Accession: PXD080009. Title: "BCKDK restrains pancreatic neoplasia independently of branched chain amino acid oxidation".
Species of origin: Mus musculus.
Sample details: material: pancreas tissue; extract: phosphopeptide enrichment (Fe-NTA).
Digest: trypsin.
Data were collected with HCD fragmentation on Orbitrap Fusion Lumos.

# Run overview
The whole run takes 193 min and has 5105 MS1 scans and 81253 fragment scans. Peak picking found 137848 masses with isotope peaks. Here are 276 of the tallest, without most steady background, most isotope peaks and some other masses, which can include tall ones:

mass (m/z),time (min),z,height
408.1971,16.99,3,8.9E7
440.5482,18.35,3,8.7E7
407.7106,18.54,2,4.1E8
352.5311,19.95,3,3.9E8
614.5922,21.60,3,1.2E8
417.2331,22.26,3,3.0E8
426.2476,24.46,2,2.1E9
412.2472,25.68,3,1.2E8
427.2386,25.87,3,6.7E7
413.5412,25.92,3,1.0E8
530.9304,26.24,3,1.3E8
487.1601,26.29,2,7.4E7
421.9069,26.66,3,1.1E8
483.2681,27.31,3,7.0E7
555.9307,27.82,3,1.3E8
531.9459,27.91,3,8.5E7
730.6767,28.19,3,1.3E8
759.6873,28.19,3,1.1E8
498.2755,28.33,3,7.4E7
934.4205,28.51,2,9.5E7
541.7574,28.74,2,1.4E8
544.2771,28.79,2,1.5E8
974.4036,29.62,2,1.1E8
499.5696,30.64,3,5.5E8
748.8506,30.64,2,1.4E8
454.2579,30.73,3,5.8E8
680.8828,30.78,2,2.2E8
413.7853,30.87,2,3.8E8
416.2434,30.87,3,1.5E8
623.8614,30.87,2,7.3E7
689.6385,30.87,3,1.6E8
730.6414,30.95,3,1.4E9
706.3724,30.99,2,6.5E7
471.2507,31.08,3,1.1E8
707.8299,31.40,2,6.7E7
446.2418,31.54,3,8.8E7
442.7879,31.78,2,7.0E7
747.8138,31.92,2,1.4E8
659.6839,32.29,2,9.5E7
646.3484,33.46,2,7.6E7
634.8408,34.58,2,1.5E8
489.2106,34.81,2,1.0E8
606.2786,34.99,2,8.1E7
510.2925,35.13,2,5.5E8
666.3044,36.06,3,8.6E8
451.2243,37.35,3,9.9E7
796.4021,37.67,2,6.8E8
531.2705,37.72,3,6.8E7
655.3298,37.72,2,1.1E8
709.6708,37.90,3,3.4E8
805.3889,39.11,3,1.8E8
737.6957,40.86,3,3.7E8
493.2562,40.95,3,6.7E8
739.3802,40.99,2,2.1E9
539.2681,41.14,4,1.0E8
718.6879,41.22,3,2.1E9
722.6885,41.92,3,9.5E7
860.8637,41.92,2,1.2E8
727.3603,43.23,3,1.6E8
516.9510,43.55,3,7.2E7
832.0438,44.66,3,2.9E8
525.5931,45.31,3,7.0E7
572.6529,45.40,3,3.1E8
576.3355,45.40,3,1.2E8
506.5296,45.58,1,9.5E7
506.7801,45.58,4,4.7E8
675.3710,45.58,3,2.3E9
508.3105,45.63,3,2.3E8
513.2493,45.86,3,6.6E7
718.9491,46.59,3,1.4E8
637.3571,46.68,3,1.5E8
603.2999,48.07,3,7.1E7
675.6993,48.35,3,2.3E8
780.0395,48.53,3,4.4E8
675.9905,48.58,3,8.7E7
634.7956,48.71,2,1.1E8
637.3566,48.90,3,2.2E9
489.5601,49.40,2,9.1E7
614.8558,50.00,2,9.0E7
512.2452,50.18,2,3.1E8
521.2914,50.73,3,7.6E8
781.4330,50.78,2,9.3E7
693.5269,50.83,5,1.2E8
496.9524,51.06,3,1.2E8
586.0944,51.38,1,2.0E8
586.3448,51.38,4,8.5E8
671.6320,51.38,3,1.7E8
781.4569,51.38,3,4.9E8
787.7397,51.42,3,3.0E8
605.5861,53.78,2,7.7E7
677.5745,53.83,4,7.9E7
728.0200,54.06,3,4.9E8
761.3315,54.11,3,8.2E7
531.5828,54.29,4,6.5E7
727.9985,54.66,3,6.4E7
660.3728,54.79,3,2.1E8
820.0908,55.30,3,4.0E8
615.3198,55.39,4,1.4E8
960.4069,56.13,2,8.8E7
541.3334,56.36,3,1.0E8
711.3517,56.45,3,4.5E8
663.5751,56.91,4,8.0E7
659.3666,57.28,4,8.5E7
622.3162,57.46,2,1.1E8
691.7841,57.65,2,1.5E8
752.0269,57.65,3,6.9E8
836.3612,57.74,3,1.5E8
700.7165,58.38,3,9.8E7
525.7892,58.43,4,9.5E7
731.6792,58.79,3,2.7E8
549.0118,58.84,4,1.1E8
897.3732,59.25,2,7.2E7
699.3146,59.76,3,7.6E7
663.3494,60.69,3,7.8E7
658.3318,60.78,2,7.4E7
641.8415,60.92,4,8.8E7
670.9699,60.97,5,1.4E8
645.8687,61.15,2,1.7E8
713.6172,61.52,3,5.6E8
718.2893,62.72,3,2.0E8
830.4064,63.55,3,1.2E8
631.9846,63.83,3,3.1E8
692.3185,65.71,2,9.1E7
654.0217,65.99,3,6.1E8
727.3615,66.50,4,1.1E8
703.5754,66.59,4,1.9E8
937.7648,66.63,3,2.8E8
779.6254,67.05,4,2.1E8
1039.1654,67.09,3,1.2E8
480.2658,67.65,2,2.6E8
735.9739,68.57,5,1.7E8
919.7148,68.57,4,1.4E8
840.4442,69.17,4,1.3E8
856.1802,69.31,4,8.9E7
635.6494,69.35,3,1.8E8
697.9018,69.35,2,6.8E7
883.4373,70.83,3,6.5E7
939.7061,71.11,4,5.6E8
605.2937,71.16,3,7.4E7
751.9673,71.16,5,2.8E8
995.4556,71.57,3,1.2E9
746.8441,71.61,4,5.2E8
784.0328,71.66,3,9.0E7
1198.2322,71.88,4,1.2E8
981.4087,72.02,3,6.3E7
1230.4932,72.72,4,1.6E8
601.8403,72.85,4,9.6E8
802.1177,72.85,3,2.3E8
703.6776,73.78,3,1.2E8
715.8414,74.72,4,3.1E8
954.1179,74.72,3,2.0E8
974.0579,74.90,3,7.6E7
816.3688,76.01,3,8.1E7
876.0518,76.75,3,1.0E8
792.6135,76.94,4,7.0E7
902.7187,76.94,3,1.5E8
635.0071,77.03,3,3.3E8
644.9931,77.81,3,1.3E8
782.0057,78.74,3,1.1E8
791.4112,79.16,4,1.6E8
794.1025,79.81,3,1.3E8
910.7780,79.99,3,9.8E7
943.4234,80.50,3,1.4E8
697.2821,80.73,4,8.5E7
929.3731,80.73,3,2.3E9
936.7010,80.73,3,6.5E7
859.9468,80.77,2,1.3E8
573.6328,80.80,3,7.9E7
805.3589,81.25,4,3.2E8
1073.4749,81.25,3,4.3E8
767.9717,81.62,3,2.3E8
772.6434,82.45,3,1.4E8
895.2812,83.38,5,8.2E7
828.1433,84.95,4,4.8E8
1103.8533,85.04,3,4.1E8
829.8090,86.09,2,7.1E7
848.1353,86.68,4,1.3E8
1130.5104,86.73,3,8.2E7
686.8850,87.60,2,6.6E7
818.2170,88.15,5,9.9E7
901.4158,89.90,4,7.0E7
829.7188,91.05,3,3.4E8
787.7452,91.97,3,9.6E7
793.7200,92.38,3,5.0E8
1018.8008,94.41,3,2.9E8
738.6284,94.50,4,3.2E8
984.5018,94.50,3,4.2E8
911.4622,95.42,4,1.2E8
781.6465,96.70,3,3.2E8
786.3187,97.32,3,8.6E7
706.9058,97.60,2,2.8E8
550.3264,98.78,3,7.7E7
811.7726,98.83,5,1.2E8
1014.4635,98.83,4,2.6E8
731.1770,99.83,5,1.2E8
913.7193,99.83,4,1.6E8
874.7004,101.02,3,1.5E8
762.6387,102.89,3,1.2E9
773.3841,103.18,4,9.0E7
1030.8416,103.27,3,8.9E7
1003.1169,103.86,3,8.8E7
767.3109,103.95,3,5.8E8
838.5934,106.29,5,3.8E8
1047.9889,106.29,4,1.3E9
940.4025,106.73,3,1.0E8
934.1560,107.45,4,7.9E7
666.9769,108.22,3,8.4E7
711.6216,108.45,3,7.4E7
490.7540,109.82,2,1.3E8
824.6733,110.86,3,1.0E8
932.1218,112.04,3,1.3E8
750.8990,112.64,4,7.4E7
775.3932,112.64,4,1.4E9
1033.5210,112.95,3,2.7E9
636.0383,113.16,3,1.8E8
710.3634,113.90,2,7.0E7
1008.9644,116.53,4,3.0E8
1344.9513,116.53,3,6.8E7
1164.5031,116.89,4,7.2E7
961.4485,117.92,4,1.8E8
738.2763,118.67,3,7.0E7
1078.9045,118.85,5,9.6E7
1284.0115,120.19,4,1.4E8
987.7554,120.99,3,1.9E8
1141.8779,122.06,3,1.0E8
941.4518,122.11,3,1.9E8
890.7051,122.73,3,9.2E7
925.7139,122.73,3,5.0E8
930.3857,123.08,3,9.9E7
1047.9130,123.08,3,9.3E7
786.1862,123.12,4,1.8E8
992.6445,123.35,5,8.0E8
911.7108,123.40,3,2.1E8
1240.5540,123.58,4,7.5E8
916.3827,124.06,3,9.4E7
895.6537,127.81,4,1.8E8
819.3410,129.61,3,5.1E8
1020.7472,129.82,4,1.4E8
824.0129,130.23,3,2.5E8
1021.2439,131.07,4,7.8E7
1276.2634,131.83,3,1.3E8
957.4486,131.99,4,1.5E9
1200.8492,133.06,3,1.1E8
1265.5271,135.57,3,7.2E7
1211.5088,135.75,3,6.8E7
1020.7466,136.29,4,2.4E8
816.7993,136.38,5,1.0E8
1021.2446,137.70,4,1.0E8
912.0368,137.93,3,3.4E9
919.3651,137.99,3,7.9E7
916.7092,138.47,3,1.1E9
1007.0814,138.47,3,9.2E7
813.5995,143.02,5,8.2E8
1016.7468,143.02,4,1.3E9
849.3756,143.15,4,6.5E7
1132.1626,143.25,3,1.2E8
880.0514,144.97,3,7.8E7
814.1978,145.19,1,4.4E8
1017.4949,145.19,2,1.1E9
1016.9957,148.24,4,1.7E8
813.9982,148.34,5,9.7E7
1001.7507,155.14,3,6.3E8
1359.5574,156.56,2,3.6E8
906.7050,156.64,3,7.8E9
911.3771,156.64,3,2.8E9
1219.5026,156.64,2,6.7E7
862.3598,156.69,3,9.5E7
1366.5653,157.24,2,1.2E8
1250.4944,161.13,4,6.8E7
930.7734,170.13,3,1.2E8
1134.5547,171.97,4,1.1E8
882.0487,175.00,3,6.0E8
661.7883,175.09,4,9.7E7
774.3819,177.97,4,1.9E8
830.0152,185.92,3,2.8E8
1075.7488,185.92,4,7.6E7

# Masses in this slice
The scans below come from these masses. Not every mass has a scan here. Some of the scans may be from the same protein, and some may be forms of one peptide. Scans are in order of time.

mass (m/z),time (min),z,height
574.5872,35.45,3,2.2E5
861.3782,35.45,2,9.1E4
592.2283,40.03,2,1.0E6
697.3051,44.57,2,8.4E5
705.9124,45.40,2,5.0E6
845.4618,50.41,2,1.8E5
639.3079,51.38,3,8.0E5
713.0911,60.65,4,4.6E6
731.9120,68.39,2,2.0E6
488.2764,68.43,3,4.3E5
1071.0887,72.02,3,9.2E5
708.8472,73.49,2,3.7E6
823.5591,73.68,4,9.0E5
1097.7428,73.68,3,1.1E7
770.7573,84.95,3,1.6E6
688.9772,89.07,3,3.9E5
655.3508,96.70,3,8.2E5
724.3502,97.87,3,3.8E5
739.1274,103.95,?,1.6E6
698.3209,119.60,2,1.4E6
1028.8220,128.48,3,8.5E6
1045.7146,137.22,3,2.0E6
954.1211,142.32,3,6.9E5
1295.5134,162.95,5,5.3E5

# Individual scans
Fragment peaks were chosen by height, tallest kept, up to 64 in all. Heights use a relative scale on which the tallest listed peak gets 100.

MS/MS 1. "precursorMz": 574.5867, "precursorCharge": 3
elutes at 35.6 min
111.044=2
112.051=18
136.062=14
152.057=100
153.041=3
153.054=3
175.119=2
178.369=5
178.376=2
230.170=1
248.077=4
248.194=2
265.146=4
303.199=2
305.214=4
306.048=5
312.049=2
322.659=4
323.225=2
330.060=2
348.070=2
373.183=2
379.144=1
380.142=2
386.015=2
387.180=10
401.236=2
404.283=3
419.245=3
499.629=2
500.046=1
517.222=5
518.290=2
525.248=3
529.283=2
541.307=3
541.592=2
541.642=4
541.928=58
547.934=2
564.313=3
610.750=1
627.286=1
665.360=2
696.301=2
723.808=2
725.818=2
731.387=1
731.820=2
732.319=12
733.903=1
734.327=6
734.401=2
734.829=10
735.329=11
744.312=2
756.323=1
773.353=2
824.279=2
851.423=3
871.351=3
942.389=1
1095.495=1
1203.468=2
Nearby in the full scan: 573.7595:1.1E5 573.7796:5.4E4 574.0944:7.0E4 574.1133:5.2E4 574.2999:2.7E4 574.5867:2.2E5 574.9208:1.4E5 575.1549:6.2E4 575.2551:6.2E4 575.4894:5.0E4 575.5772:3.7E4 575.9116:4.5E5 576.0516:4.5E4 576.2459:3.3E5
Assigned peaks: 175.119 = y1 +R, 404.283 = b1 +(tmtpro)-V, 564.313 = b2 +C(cam), 665.360 = b3 +T, 851.423 = b5 +AD, 1095.495 = b7 +ED, 373.183 = y3-H3PO4, 529.283 = y4-H3PO4, 265.146 = y4-H3PO4++, 322.659 = y5-H3PO4++, 773.353 = y6-H3PO4, 387.180 = y6-H3PO4++, 610.750 = y10-H3PO4++, 541.928 = prec-H3PO4+++, 305.214 = tag ion
Candidates, best first:
* (tmtpro)-VC(cam)TADEDRES(ph)R | firm
From: Uncharacterized protein C14orf93 homolog (Q8K2W9)

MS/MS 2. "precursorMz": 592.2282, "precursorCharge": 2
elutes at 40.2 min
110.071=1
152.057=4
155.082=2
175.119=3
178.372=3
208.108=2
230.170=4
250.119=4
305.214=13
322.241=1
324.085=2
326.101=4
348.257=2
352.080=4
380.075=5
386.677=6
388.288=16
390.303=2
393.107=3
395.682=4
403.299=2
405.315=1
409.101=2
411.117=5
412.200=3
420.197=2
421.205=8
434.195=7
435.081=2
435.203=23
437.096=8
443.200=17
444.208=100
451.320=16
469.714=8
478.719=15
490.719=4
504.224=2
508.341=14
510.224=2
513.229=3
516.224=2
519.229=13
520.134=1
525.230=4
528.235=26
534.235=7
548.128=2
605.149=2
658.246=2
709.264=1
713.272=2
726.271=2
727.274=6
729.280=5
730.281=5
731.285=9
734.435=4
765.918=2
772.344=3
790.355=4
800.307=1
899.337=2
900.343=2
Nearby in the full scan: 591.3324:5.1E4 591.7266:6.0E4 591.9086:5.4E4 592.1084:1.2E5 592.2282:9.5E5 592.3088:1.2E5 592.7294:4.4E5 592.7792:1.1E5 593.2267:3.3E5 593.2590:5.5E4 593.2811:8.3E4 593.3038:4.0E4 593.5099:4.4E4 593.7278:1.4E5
Assigned peaks: nothing assigned
Candidates, best first: no reliable match

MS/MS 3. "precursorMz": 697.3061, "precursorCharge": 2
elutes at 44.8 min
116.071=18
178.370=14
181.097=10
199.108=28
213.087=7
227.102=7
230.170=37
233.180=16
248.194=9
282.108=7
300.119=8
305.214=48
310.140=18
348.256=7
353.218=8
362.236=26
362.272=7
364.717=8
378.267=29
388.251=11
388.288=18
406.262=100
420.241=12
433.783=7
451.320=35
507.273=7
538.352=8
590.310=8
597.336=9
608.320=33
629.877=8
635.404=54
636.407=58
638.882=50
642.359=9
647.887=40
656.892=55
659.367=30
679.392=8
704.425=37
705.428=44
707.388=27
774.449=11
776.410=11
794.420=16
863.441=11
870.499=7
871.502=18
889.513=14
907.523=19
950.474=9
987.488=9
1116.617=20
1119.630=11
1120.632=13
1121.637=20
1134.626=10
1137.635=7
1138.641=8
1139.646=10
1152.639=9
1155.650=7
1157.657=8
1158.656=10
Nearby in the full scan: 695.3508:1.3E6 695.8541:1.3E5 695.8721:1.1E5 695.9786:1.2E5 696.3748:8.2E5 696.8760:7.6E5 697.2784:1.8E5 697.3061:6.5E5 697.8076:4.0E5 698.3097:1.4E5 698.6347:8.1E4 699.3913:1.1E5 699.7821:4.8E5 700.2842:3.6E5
Assigned peaks: 116.071 = y1 +P, 420.241 = b1 +(tmtpro)-D, 507.273 = b2 +S, 608.320 = b3 +T, 707.388 = b4 +V, 794.420 = b5 +S, 199.108 = y2-H3PO4, 590.310 = b3-H2O, 776.410 = b5-H2O, 863.441 = b6-H2O, 950.474 = b7-H2O, 679.392 = a4, 305.214 = tag ion
Candidates, best first:
* (tmtpro)-DSTVSSSET(ph)P | fair
* (tmtpro)-DSTVSSS(ph)ETP | speculative
* (tmtpro)-DSTVSS(ph)SETP | speculative
From: FAS-associated death domain protein (Fadd, Q61160)

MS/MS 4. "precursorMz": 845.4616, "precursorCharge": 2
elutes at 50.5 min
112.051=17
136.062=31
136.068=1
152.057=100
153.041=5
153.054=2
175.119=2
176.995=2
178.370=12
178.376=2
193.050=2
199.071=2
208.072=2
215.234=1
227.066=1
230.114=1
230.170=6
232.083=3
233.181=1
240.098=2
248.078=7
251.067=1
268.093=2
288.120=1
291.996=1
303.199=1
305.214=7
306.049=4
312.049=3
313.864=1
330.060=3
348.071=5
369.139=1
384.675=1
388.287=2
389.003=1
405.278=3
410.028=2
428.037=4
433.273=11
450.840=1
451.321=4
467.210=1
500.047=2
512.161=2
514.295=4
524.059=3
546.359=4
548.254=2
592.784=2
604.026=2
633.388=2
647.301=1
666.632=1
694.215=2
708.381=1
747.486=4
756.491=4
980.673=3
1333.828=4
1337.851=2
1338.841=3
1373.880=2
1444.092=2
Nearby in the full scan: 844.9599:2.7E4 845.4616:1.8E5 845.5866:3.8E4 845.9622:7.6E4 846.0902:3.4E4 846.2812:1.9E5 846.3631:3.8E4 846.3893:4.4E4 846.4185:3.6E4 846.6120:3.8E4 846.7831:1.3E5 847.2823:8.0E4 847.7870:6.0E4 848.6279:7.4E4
Assigned peaks: nothing assigned
Candidates, best first: none found

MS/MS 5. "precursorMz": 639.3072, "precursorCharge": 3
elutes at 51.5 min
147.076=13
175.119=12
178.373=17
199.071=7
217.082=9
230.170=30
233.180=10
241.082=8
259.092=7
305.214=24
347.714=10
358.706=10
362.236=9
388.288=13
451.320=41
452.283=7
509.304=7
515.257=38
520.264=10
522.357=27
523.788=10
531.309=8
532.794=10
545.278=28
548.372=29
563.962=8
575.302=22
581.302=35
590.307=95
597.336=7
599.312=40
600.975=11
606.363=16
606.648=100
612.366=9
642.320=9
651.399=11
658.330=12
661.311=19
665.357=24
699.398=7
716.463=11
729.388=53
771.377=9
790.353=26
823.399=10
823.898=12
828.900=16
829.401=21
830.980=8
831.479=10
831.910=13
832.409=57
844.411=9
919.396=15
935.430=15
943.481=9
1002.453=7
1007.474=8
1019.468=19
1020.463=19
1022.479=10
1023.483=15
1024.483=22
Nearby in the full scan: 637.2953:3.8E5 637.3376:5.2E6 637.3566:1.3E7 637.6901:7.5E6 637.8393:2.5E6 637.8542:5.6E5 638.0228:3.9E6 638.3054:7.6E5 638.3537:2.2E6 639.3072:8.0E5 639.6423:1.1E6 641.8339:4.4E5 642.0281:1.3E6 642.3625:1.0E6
Assigned peaks: 147.076 = y1 +Q, 729.388 = y6, 844.411 = y7 +D, 943.481 = y8 +V, 642.320 = y11-H3PO4++, 545.278 = b7-H3PO4++, 606.648 = prec-H3PO4+++, 305.214 = tag ion
Candidates, best first:
* (tmtpro)-TES(ph)RDVDSRPEIQ | speculative
* (tmtpro)-T(ph)ESRDVDSRPEIQ | speculative
From: CKLF-like MARVEL transmembrane domain-containing protein 4 (Cmtm4, Q8CJ61), if the peptide is right

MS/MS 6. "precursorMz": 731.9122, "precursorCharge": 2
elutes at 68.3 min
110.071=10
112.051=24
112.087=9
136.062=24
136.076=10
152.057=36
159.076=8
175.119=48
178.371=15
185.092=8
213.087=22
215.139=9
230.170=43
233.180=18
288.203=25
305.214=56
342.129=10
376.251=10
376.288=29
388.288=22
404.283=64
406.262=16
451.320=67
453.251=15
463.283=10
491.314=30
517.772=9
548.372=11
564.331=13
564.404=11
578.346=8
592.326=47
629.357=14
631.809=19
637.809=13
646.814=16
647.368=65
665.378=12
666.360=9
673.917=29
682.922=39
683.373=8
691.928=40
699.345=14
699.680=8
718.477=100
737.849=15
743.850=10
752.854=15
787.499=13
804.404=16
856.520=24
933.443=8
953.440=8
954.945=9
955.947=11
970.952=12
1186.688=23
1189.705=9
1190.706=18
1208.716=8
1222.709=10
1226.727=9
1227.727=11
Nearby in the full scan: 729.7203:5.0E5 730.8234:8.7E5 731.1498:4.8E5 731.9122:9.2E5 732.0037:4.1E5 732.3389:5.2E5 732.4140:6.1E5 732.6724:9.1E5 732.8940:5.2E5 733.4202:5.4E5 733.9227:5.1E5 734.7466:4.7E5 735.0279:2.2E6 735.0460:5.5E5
Assigned peaks: 451.320 = y1 +K(tmtpro), 564.404 = y2 +I, 718.477 = y4 +PG, 404.283 = b1 +(tmtpro)-V, 491.314 = b2 +S, 578.346 = b3 +S, 787.499 = y5-H3PO4, 647.368 = b4-H3PO4, 376.288 = a1, 682.922 = prec-H3PO4++, 305.214 = tag ion
Candidates, best first:
* (tmtpro)-VSSS(ph)PGIK(tmtpro) | firm
From: ETS-related transcription factor Elf-1 (Elf1, Q60775)

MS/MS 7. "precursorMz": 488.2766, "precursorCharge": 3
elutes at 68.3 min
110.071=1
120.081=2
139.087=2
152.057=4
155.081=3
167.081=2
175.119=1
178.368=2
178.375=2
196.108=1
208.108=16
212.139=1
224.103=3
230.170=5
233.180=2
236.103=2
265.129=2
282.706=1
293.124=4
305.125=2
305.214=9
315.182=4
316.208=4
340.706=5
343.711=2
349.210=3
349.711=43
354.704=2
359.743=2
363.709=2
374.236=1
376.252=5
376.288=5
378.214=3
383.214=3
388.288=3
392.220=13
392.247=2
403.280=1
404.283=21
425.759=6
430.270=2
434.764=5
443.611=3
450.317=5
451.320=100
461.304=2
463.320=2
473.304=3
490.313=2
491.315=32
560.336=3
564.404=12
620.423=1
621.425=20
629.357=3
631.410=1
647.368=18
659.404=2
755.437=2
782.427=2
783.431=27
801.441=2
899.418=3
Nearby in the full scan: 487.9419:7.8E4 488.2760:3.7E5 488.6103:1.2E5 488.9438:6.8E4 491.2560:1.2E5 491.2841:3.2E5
Same neutral mass as scan 6, in a different charge state and at about the same time. Shared peaks include that scan's b1, b2, y1 and y2.
Assigned peaks: 451.320 = y1 +K(tmtpro), 564.404 = y2 +I, 282.706 = y2++, 621.425 = y3 +G, 359.743 = y4++ +P, 404.283 = b1 +(tmtpro)-V, 491.315 = b2 +S, 899.418 = b6, 473.304 = b2-H2O, 560.336 = b3-H2O, 647.368 = b4-H3PO4, 801.441 = b6-H3PO4, 376.288 = a1, 463.320 = a2, 155.081 = int PG, 305.214 = tag ion
Candidates, best first:
* (tmtpro)-VSSS(ph)PGIK(tmtpro) | fair
* (tmtpro)-VSS(ph)SPGIK(tmtpro) | speculative
From: ETS-related transcription factor Elf-1 (Elf1, Q60775)

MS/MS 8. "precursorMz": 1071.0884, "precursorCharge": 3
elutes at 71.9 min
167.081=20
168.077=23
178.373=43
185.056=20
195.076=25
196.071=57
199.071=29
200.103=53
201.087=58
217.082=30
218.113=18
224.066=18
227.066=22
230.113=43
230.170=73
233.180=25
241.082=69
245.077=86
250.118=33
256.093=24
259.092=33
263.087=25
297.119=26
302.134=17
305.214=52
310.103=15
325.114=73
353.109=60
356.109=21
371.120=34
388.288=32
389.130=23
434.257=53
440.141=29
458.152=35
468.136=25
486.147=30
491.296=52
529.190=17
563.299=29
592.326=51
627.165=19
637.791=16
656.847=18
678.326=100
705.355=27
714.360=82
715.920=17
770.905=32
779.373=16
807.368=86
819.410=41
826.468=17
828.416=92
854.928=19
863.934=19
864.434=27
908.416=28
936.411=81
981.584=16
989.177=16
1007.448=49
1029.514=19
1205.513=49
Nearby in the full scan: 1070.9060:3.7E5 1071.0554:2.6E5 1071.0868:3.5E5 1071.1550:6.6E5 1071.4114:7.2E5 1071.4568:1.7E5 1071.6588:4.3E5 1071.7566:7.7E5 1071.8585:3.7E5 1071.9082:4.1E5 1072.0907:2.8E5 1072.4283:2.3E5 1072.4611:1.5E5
Assigned peaks: 218.113 = y2 +QA, 981.584 = b3 +(tmtpro)-K(tmtpro)ED, 491.296 = b3++, 592.326 = b5++ +SD, 656.847 = b6++ +E, 714.360 = b7++ +D, 770.905 = b8++ +L, 828.416 = b9++ +D, 863.934 = b10++ +A, 200.103 = y2-H2O, 201.087 = y2-NH3, 302.134 = y3-NH3, 705.355 = b7-H2O++, 819.410 = b9-H2O++, 854.928 = b10-H2O++, 389.130 = int DGDT, 305.214 = tag ion, 864.434 = b10++ isotope
Candidates, best first:
* (tmtpro)-K(tmtpro)EDSDEDLDAES(ph)DS(ph)DGEDGDTQA | good
From: Uncharacterized protein C9orf85 homolog (Q9CQ90)

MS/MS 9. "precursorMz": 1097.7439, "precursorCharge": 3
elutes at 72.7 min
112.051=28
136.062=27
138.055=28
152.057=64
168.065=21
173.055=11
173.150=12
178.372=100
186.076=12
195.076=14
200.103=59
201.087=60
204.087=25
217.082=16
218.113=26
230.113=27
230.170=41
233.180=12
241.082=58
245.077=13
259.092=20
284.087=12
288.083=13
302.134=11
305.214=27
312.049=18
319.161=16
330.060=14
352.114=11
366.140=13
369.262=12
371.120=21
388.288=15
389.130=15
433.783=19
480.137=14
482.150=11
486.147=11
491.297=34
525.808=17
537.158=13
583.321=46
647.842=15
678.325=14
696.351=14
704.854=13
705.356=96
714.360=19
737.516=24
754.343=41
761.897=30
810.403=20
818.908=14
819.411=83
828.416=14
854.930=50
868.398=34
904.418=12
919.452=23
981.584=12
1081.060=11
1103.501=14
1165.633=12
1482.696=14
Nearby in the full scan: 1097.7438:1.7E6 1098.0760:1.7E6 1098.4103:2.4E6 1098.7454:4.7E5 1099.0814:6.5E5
Relative to scan 8, this peptide measures about 79.97 Da heavier. The peaks in common include that scan's b3, b3++ and y2. Shifted by that mass, divided by the ion's charge: that scan's b7++ to 754.343, b9++ to 868.398.
Assigned peaks: 218.113 = y2 +QA, 319.161 = y3 +T, 737.516 = b1 +(tmtpro)-K(tmtpro), 369.262 = b1++, 433.783 = b2++ +E, 981.584 = b3 +D, 491.297 = b3++, 754.343 = b7++, 868.398 = b9++ +LD, 200.103 = y2-H2O, 201.087 = y2-NH3, 302.134 = y3-NH3, 525.808 = b4-H3PO4++, 1165.633 = b5-H3PO4, 583.321 = b5-H3PO4++, 647.842 = b6-H3PO4++, 705.356 = b7-H3PO4++, 761.897 = b8-H3PO4++, 819.411 = b9-H3PO4++, 854.930 = b10-H3PO4++, 919.452 = b11-H3PO4++, 173.055 = int DG, 217.082 = int DT, 230.113 = int TQ, 245.077 = int ED, 288.083 = int DGD, 389.130 = int DGDT, 305.214 = tag ion
Candidates, best first:
* (tmtpro)-K(tmtpro)EDS(ph)DEDLDAES(ph)DS(ph)DGEDGDTQA | firm
From: Uncharacterized protein C9orf85 homolog (Q9CQ90)

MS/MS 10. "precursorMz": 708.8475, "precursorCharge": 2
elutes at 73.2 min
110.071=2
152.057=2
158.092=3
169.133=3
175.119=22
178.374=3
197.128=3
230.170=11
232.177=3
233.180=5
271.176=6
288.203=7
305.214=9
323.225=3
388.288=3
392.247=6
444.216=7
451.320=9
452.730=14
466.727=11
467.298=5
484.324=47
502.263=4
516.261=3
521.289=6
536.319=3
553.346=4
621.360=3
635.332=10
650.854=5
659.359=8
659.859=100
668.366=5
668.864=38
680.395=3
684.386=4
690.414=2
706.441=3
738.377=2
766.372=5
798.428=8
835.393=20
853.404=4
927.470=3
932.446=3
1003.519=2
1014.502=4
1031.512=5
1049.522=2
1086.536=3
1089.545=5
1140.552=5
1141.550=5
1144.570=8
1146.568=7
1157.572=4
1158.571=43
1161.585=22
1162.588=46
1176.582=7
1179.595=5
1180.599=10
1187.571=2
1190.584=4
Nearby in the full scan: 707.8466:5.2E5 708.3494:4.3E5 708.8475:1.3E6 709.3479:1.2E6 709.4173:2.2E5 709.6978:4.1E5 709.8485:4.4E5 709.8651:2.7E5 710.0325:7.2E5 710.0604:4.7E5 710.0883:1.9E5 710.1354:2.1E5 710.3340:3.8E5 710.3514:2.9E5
Assigned peaks: 175.119 = y1 +R, 288.203 = y2 +L, 484.324 = y4 +PV, 392.247 = b1 +(tmtpro)-S, 521.289 = b2 +E, 635.332 = b3 +N, 766.372 = b4 +M, 158.092 = y1-NH3, 271.176 = y2-NH3, 467.298 = y4-NH3, 553.346 = y5-H3PO4, 684.386 = y6-H3PO4, 798.428 = y7-H3PO4, 927.470 = y8-H3PO4, 835.393 = b5-H3PO4, 932.446 = b6-H3PO4, 1031.512 = b7-H3PO4, 738.377 = a4, 659.859 = prec-H3PO4++, 169.133 = int PV-CO, 197.128 = int PV, 305.214 = tag ion
Candidates, best first:
* (tmtpro)-SENMS(ph)PVLR | firm
From: FAS-associated death domain protein (Fadd, Q61160)

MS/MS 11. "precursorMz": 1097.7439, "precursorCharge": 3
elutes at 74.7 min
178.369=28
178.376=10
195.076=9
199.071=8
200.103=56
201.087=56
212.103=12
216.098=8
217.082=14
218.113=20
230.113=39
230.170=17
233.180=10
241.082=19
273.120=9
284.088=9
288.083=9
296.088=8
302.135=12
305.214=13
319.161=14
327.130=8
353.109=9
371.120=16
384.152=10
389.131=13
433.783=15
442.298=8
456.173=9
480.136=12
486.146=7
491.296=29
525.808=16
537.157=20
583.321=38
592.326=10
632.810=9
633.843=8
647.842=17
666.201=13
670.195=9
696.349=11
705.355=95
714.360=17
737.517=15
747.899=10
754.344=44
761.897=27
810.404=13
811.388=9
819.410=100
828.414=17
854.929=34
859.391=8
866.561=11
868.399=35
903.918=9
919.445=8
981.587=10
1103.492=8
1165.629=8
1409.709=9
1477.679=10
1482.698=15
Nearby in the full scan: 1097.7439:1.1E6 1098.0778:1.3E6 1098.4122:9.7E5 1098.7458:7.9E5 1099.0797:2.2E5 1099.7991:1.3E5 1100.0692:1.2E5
Assigned peaks: nothing assigned
Candidates, best first: unknown

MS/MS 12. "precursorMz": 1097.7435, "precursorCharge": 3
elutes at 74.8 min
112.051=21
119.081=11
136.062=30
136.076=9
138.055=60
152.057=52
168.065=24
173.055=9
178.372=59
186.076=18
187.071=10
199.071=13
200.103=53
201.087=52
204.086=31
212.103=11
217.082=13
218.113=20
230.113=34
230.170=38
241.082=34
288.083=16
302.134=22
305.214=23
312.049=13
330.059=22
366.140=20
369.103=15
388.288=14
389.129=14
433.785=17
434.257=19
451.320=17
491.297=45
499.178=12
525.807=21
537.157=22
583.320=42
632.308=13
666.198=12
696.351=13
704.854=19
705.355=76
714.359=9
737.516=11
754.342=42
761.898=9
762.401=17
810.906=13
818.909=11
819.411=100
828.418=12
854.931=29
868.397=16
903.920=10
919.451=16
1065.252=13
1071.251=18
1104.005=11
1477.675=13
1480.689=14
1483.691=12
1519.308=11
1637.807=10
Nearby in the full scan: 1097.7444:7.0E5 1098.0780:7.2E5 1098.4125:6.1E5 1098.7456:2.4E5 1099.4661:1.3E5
The same precursor as scan 9, but 2 min later. The peaks in common include that scan's b1, b2++, b3++, b7++, b9++ and y2.
Assigned peaks: 218.113 = y2 +QA, 737.516 = b1 +(tmtpro)-K(tmtpro), 433.785 = b2++ +E, 491.297 = b3++ +D, 632.308 = b5++ +S(ph)D, 754.342 = b7++ +ED, 868.397 = b9++ +LD, 903.920 = b10++ +A, 200.103 = y2-H2O, 201.087 = y2-NH3, 302.134 = y3-NH3, 525.807 = b4-H3PO4++, 583.320 = b5-H3PO4++, 705.355 = b7-H3PO4++, 761.898 = b8-H3PO4++, 1637.807 = b9-H3PO4, 819.411 = b9-H3PO4++, 854.931 = b10-H3PO4++, 919.451 = b11-H3PO4++, 288.083 = int DGD, 389.129 = int DGDT, 305.214 = tag ion
Candidates, best first:
* (tmtpro)-K(tmtpro)EDS(ph)DEDLDAES(ph)DS(ph)DGEDGDTQA | good
* (tmtpro)-K(tmtpro)EDS(ph)DEDLDAESDS(ph)DGEDGDT(ph)QA | speculative
From: Uncharacterized protein C9orf85 homolog (Q9CQ90)

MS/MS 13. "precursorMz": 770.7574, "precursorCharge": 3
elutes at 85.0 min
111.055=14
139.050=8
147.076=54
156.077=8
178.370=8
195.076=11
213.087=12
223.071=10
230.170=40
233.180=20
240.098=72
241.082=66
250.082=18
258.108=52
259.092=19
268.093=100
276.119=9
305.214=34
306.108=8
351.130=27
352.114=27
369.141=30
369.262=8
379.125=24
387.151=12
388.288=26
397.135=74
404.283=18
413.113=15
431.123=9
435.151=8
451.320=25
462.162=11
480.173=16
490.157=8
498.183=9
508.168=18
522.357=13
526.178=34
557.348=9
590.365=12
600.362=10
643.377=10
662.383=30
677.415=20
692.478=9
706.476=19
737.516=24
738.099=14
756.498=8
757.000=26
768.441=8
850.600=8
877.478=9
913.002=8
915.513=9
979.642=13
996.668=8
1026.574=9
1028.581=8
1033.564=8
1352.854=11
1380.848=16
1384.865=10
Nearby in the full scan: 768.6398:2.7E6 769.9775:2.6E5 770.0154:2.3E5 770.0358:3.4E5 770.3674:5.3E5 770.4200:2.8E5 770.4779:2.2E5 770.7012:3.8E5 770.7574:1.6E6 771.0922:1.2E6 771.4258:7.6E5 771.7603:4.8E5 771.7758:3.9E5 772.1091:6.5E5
Assigned peaks: 451.320 = y1 +K(tmtpro), 677.415 = y3 +PE, 404.283 = b1 +(tmtpro)-V, 590.365 = b5++, 877.478 = y5-H3PO4, 1033.564 = y7-H3PO4, 768.441 = b9-H3PO4++, 738.099 = prec-H3PO4+++, 305.214 = tag ion
Candidates, best first:
* (tmtpro)-VVK(tmtpro)EDGVMS(ph)PEK(tmtpro) | fair
From: Reticulon-4 (Rtn4, Q99P72), if the peptide is right

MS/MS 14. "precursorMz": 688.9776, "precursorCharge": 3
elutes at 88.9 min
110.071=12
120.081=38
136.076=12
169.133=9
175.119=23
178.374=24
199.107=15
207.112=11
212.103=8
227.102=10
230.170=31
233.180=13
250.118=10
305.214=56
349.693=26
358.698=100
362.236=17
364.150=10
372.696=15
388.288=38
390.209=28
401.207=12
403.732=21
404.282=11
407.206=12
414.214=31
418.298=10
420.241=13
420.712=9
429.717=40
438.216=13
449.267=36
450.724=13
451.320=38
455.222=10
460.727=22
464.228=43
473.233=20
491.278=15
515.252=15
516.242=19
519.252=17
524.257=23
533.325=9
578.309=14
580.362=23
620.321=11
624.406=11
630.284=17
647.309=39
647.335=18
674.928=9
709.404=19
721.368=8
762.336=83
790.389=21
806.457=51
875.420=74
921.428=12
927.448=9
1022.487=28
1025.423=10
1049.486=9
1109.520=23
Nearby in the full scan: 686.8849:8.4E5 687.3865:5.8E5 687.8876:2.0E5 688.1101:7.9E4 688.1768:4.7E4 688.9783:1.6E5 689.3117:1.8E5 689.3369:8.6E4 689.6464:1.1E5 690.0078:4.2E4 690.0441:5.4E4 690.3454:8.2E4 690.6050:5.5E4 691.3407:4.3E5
Assigned peaks: 175.119 = y1 +R, 390.209 = y3 +SQ, 519.252 = y4 +E, 647.309 = y5 +Q, 762.336 = y6 +D, 875.420 = y7 +L, 438.216 = y7++, 1022.487 = y8 +F, 1109.520 = y9 +S, 362.236 = b1 +(tmtpro)-G, 449.267 = b2 +S, 578.309 = b3 +E, 630.284 = y5-NH3, 647.335 = b4-H3PO4, 1025.423 = b7-H2O, 120.081 = imm. F, 305.214 = tag ion
Candidates, best first:
* (tmtpro)-GSES(ph)PNSFLDQESQR | firm
From: Connector enhancer of kinase suppressor of ras 3 (Cnksr3, Q8BMA3)

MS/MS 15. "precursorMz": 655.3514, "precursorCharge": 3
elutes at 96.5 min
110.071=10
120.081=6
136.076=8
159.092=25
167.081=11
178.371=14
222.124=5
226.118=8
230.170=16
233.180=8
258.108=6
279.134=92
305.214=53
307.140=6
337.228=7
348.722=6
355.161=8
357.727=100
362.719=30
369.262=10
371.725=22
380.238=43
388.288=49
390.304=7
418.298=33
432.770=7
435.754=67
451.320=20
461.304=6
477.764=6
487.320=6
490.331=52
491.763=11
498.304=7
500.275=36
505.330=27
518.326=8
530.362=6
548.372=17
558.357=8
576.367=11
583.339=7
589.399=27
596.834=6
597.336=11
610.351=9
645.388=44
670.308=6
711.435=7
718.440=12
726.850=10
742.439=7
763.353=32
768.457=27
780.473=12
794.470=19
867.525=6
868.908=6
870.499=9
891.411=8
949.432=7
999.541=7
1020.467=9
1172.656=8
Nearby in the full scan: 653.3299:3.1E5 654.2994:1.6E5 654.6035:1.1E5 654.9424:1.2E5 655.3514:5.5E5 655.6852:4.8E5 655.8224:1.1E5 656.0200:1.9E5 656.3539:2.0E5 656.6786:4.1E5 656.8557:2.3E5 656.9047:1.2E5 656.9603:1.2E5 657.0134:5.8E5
Assigned peaks: 279.134 = y2 +PY, 711.435 = y3 +K(tmtpro), 768.457 = y4 +G, 867.525 = y5 +V, 418.298 = b1 +(tmtpro)-L, 505.330 = b2 +S, 576.367 = b3 +A, 487.320 = b2-H2O, 558.357 = b3-H2O, 645.388 = b4-H3PO4, 742.439 = b5-H3PO4, 870.499 = b6-H3PO4, 999.541 = b7-H3PO4, 794.470 = b10-H3PO4++, 390.304 = a1, 548.372 = a3, 355.161 = int PQE, 589.399 = int VGK(tmtpro), 718.440 = int EVGK(tmtpro), 136.076 = imm. Y, 305.214 = tag ion
Candidates, best first:
* (tmtpro)-LSAS(ph)PQEVGK(tmtpro)PY | firm
From: Reticulon-4 (Rtn4, Q99P72)

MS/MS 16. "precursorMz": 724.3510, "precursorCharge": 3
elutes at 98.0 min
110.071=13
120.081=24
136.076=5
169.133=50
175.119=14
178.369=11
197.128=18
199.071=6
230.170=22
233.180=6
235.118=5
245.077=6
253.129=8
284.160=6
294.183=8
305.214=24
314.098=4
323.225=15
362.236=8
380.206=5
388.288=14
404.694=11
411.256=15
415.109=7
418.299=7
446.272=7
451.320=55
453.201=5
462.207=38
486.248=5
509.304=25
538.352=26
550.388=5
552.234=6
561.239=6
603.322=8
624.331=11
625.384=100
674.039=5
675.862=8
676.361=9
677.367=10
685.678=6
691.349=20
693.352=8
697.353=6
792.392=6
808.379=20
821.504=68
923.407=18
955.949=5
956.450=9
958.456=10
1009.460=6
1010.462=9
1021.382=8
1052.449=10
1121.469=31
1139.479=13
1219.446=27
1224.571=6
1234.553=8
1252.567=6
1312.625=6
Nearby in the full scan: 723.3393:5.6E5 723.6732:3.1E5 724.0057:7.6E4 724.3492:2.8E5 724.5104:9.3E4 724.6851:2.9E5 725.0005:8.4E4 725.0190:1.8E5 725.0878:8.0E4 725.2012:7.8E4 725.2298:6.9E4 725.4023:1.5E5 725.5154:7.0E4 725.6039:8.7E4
Assigned peaks: 451.320 = y1 +K(tmtpro), 538.352 = y2 +S, 625.384 = y3 +S, 821.504 = y5 +PV, 411.256 = y5++, 362.236 = b1 +(tmtpro)-G, 509.304 = b2 +F, 624.331 = b3 +D, 1021.382 = b6 +S(ph)DD, 693.352 = b4-H3PO4, 808.379 = b5-H3PO4, 923.407 = b6-H3PO4, 1052.449 = b7-H3PO4, 1139.479 = b8-H3PO4, 1219.446 = b8-H2O, 1252.567 = b9-H3PO4, 169.133 = int PV-CO, 197.128 = int PV, 245.077 = int DE, 284.160 = int PVS, 120.081 = imm. F, 305.214 = tag ion
Candidates, best first:
* (tmtpro)-GFDS(ph)DDESLPVSSK(tmtpro) | firm
From: Wings apart-like protein homolog (Wapl, Q65Z40)

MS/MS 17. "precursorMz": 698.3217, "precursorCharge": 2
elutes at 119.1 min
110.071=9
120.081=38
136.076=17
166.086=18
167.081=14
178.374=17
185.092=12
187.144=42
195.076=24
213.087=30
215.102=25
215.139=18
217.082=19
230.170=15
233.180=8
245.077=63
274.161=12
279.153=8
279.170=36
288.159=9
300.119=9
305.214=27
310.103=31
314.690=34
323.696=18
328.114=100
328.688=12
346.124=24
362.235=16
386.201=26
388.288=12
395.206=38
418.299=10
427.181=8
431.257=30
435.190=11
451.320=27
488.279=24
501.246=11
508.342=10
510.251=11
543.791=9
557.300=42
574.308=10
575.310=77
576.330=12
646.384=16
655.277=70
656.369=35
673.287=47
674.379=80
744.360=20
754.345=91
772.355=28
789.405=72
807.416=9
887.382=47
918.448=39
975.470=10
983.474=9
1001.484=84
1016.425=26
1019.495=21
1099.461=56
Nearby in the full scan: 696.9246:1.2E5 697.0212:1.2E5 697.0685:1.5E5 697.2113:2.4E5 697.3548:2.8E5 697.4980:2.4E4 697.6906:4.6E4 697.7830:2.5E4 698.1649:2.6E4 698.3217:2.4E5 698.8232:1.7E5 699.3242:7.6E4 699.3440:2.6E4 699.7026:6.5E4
Assigned peaks: 166.086 = y1 +F, 279.170 = y2 +L, 362.235 = b1 +(tmtpro)-G, 673.287 = b4 +S(ph)GS, 772.355 = b5 +V, 887.382 = b6 +D, 1016.425 = b7 +E, 431.257 = b2-H3PO4, 488.279 = b3-H3PO4, 575.310 = b4-H3PO4, 655.277 = b4-H2O, 674.379 = b5-H3PO4, 754.345 = b5-H2O, 789.405 = b6-H3PO4, 918.448 = b7-H3PO4, 1019.495 = b8-H3PO4, 1099.461 = b8-H2O, 744.360 = a5, 187.144 = int TL-CO, 215.102 = int VD, 215.139 = int TL, 217.082 = int DE-CO, 245.077 = int DE, 328.114 = int DET-H2O, 346.124 = int DET, 120.081 = imm. F, 305.214 = tag ion
Candidates, best first:
* (tmtpro)-GS(ph)GSVDETLF | firm
From: Reticulon-4 (Rtn4, Q99P72)

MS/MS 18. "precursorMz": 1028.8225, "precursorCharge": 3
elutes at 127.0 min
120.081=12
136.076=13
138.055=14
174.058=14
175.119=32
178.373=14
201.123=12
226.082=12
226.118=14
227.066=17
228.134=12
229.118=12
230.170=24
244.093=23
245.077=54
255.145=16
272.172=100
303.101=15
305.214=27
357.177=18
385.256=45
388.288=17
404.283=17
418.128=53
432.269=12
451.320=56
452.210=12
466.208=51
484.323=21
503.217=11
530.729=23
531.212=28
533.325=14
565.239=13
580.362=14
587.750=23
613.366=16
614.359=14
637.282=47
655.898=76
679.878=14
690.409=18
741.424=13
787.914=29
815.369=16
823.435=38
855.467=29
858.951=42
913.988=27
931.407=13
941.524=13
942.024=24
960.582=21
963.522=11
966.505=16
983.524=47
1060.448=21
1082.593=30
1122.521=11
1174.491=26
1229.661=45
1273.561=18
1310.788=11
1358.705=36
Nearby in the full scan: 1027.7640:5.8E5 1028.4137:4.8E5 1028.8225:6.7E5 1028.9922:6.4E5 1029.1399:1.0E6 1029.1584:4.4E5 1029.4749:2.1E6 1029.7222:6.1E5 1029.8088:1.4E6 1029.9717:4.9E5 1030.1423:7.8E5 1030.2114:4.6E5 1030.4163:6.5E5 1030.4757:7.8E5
Assigned peaks: 451.320 = y1 +K(tmtpro), 432.269 = y5++, 960.582 = y6 +P, 1310.788 = y9 +PPR, 655.898 = y9++, 174.058 = b1 +(ac)-M, 303.101 = b2 +E, 418.128 = b3 +D, 531.212 = b4 +I, 690.409 = y10-H3PO4++, 913.988 = y15-H3PO4++, 963.522 = y16-H3PO4++, 503.217 = a4, 357.177 = int IDQ, 120.081 = imm. F, 305.214 = tag ion
Candidates, best first:
* (ac)-MEDIDQSSLVSSSADS(ph)PPRPPPAFK(tmtpro) | good
From: Reticulon-4 (Rtn4, Q99P72)

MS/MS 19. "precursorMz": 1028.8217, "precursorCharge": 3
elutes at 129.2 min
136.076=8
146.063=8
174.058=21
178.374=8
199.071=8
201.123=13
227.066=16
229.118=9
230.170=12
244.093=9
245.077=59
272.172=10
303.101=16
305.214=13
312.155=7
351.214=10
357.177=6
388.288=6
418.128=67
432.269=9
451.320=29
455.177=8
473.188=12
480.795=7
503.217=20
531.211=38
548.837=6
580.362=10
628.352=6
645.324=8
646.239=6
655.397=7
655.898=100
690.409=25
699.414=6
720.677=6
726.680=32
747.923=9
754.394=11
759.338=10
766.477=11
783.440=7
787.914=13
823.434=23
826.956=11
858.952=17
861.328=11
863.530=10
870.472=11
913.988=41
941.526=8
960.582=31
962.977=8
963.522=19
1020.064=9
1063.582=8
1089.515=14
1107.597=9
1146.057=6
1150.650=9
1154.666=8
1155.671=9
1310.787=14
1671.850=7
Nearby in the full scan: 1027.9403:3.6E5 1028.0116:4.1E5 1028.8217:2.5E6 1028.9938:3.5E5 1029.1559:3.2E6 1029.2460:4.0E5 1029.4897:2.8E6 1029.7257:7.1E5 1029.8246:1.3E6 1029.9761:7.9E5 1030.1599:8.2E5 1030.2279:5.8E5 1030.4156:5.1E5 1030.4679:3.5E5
The same precursor as scan 18, but 2 min later. Recurring here: that scan's b2, b3, b4, y1, y5++, y6, y9 and y9++.
Assigned peaks: 451.320 = y1 +K(tmtpro), 766.477 = y4 +PAF, 863.530 = y5 +P, 432.269 = y5++, 960.582 = y6 +P, 480.795 = y6++, 1310.787 = y9 +PPR, 655.898 = y9++, 962.977 = y15++, 174.058 = b1 +(ac)-M, 303.101 = b2 +E, 418.128 = b3 +D, 531.211 = b4 +I, 646.239 = b5 +D, 861.328 = b7 +QS, 690.409 = y10-H3PO4++, 747.923 = y11-H3PO4++, 783.440 = y12-H3PO4++, 826.956 = y13-H3PO4++, 870.472 = y14-H3PO4++, 913.988 = y15-H3PO4++, 963.522 = y16-H3PO4++, 1020.064 = y17-H3PO4++, 1063.582 = y18-H3PO4++, 146.063 = a1, 503.217 = a4, 201.123 = int SL, 227.066 = int ED-H2O, 229.118 = int DI, 244.093 = int DQ, 245.077 = int ED, 351.214 = int PPR, 357.177 = int IDQ, 473.188 = int EDID, 305.214 = tag ion
Candidates, best first:
* (ac)-MEDIDQSSLVSSSADS(ph)PPRPPPAFK(tmtpro) | firm
From: Reticulon-4 (Rtn4, Q99P72)

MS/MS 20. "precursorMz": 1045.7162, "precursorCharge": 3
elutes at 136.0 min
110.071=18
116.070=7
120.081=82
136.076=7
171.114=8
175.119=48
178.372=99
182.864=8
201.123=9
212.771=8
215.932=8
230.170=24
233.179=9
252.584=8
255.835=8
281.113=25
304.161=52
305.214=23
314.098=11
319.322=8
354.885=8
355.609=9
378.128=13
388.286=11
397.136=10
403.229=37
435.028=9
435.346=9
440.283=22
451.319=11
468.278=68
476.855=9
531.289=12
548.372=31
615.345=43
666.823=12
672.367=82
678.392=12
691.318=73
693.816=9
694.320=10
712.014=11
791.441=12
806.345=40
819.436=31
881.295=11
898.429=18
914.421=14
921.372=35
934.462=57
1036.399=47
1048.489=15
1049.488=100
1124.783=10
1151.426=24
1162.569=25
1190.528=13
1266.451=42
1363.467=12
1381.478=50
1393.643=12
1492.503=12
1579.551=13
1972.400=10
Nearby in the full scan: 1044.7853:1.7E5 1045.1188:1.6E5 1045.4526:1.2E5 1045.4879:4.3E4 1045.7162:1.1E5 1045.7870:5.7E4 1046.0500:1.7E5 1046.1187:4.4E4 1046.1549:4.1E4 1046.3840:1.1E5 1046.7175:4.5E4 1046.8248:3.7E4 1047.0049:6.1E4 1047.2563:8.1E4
Assigned peaks: 175.119 = y1 +R, 304.161 = y2 +E, 403.229 = y3 +V, 531.289 = y4 +Q, 691.318 = y5 +C(cam), 806.345 = y6 +D, 921.372 = y7 +D, 1036.399 = y8 +D, 1151.426 = y9 +D, 1266.451 = y10 +D, 1381.478 = y11 +D, 468.278 = b1 +(tmtpro)-Y, 615.345 = b2 +F, 672.367 = b3 +G, 819.436 = b4 +F, 934.462 = b5 +D, 1049.488 = b6 +D, 1162.569 = b7 +L, 1363.467 = y11-H2O, 1492.503 = y12-H2O, 1579.551 = y13-H3PO4, 440.283 = a1, 791.441 = a4, 378.128 = int FDD, 120.081 = imm. F, 136.076 = imm. Y, 305.214 = tag ion
Candidates, best first:
* (tmtpro)-YFGFDDLS(ph)ES(ph)EDDDDDDC(cam)QVER | firm
From: Wings apart-like protein homolog (Wapl, Q65Z40)

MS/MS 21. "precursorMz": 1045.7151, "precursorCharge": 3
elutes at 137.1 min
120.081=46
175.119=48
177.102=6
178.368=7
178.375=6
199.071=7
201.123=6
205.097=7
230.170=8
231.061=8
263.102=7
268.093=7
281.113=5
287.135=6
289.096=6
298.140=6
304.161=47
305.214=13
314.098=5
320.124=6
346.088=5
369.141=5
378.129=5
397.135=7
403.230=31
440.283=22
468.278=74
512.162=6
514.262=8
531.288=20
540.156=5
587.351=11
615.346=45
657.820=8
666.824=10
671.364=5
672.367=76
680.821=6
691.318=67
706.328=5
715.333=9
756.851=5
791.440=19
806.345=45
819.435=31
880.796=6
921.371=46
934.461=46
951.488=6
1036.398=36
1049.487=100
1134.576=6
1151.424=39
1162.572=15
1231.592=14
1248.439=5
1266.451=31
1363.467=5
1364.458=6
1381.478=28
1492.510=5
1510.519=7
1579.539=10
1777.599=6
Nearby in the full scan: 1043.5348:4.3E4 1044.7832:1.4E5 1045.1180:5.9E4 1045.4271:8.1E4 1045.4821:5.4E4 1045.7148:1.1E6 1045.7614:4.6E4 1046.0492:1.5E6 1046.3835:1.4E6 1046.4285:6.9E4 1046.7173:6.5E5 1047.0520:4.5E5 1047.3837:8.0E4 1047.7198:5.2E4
The same precursor as scan 20. Recurring here: that scan's y4, y5, y6, y7, y8, y9, y10 and y11.
Assigned peaks: 175.119 = y1 +R, 304.161 = y2 +E, 403.230 = y3 +V, 531.288 = y4 +Q, 691.318 = y5 +C(cam), 806.345 = y6 +D, 921.371 = y7 +D, 1036.398 = y8 +D, 1151.424 = y9 +D, 1266.451 = y10 +D, 1381.478 = y11 +D, 1510.519 = y12 +E, 468.278 = b1 +(tmtpro)-Y, 615.346 = b2 +F, 672.367 = b3 +G, 819.435 = b4 +F, 934.461 = b5 +D, 1049.487 = b6 +D, 1162.572 = b7 +L, 287.135 = y2-NH3, 514.262 = y4-NH3, 1248.439 = y10-H2O, 1363.467 = y11-H2O, 1364.458 = y11-NH3, 1492.510 = y12-H2O, 1579.539 = y13-H3PO4, 1231.592 = b8-H3PO4, 440.283 = a1, 587.351 = a2, 791.440 = a4, 1134.576 = a7, 177.102 = int FG-CO, 205.097 = int FG, 231.061 = int DD, 263.102 = int FD, 289.096 = int C(cam)Q, 320.124 = int GFD, 346.088 = int DDD, 378.129 = int FDD, 120.081 = imm. F, 305.214 = tag ion
Candidates, best first:
* (tmtpro)-YFGFDDLS(ph)ES(ph)EDDDDDDC(cam)QVER | firm
From: Wings apart-like protein homolog (Wapl, Q65Z40)

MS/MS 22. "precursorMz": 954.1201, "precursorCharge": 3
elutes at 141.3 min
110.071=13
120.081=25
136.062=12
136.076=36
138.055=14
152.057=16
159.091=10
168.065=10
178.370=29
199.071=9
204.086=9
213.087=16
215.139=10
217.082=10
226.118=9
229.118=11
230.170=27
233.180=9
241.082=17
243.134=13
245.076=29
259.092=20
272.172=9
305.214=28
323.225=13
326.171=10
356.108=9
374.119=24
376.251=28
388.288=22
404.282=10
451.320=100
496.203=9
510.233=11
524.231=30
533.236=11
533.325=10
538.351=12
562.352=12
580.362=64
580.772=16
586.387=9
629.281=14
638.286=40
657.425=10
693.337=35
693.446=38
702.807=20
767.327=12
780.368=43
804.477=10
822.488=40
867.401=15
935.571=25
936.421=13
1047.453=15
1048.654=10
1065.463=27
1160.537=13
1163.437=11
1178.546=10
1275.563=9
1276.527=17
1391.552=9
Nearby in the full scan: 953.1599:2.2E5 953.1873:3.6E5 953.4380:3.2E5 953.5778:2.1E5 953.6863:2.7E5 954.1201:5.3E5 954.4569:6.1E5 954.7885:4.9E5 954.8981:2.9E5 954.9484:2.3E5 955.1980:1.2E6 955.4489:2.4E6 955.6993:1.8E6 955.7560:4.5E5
Assigned peaks: 451.320 = y1 +K(tmtpro), 580.362 = y2 +E, 693.446 = y3 +L, 822.488 = y4 +E, 935.571 = y5 +I, 1048.654 = y6 +L, 376.251 = b1 +(tmtpro)-A, 693.337 = b4 +SDD, 780.368 = b5 +S, 867.401 = b6 +S, 1163.437 = b8 +S(ph)E, 1276.527 = b9 +L, 1391.552 = b10 +D, 562.352 = y2-H2O, 804.477 = y4-H2O, 936.421 = b7-H3PO4, 1065.463 = b8-H3PO4, 1178.546 = b9-H3PO4, 215.139 = int EL-CO, 217.082 = int DE-CO, 229.118 = int LD, 241.082 = int EE-H2O, 243.134 = int EL, 245.076 = int DE, 259.092 = int EE, 356.108 = int DEE-H2O, 374.119 = int DEE, 136.076 = imm. Y, 305.214 = tag ion
Candidates, best first:
* (tmtpro)-ASDDSSS(ph)ELDEEYLIELEK(tmtpro) | good
From: Tetratricopeptide repeat protein 1 (Ttc1, Q91Z38)

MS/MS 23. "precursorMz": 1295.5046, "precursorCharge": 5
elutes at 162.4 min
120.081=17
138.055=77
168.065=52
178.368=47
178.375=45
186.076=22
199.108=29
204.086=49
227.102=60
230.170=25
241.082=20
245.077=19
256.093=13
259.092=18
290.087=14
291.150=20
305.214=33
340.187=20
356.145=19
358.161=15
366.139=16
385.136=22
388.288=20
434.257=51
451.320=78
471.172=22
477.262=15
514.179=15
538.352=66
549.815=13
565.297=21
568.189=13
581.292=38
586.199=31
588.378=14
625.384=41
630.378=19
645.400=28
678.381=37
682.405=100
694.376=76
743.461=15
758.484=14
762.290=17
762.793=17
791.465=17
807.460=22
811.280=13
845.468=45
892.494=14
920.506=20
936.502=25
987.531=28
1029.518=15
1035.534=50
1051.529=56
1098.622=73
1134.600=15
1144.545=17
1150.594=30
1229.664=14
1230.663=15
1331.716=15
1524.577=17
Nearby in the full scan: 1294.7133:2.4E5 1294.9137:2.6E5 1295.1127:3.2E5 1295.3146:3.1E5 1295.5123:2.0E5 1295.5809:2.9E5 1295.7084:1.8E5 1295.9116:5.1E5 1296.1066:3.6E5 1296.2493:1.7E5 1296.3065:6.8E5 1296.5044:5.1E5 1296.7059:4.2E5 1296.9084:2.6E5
Assigned peaks: nothing assigned
Candidates, best first: no peptide assigned

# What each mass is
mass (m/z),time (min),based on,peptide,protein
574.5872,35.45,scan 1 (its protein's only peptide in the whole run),(tmtpro)-VC(cam)TADEDRES(ph)R,Uncharacterized protein C14orf93 homolog (Q8K2W9) (rests on one peptide)
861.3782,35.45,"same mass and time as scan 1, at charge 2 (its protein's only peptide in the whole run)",(tmtpro)-VC(cam)TADEDRES(ph)R,Uncharacterized protein C14orf93 homolog (Q8K2W9) (rests on one peptide)
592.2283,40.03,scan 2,not assigned,-
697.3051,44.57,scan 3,(tmtpro)-DSTVSSSET(ph)P (site uncertain),Fadd
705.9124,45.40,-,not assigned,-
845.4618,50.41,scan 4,not assigned,-
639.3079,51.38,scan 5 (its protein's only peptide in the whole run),(tmtpro)-TES(ph)RDVDSRPEIQ (only a guess),"Cmtm4, if the peptide is right (rests on one peptide)"
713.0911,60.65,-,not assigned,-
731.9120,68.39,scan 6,(tmtpro)-VSSS(ph)PGIK(tmtpro),Elf1
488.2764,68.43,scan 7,(tmtpro)-VSSS(ph)PGIK(tmtpro) (site uncertain),Elf1
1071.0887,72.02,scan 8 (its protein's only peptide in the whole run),(tmtpro)-K(tmtpro)EDSDEDLDAES(ph)DS(ph)DGEDGDTQA,Uncharacterized protein C9orf85 homolog (Q9CQ90) (rests on one peptide)
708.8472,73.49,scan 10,(tmtpro)-SENMS(ph)PVLR,Fadd
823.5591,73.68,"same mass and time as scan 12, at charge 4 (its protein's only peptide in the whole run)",(tmtpro)-K(tmtpro)EDS(ph)DEDLDAES(ph)DS(ph)DGEDGDTQA (site uncertain),Uncharacterized protein C9orf85 homolog (Q9CQ90) (rests on one peptide)
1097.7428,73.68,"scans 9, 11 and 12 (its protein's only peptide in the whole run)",(tmtpro)-K(tmtpro)EDS(ph)DEDLDAES(ph)DS(ph)DGEDGDTQA,Uncharacterized protein C9orf85 homolog (Q9CQ90) (rests on one peptide)
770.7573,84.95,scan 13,(tmtpro)-VVK(tmtpro)EDGVMS(ph)PEK(tmtpro) (uncertain),"Rtn4, if the peptide is right"
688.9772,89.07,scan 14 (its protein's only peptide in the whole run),(tmtpro)-GSES(ph)PNSFLDQESQR,Cnksr3 (rests on one peptide)
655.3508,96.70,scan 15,(tmtpro)-LSAS(ph)PQEVGK(tmtpro)PY,Rtn4
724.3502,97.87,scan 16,(tmtpro)-GFDS(ph)DDESLPVSSK(tmtpro),Wapl
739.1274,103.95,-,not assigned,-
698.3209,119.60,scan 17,(tmtpro)-GS(ph)GSVDETLF,Rtn4
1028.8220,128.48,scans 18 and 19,(ac)-MEDIDQSSLVSSSADS(ph)PPRPPPAFK(tmtpro),Rtn4
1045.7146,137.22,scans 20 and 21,(tmtpro)-YFGFDDLS(ph)ES(ph)EDDDDDDC(cam)QVER,Wapl
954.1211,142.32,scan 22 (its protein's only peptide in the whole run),(tmtpro)-ASDDSSS(ph)ELDEEYLIELEK(tmtpro),Ttc1 (rests on one peptide)
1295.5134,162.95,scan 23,not assigned,-

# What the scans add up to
- Scans 3 and 10: 2 peptides of FAS-associated death domain protein (Fadd, Q61160). These scans cover residues 187-205 of its 205 residues.
- Scans 15, 17, 18 and 19: 3 peptides of Reticulon-4 (Rtn4, Q99P72). These scans cover residues 1-25, 164-173 and 765-776 of its 1162 residues. Scan 13 may belong here too.
- Scans 16, 20 and 21: 2 peptides of Wings apart-like protein homolog (Wapl, Q65Z40). These scans cover residues 74-87 and 461-482 of its 1200 residues.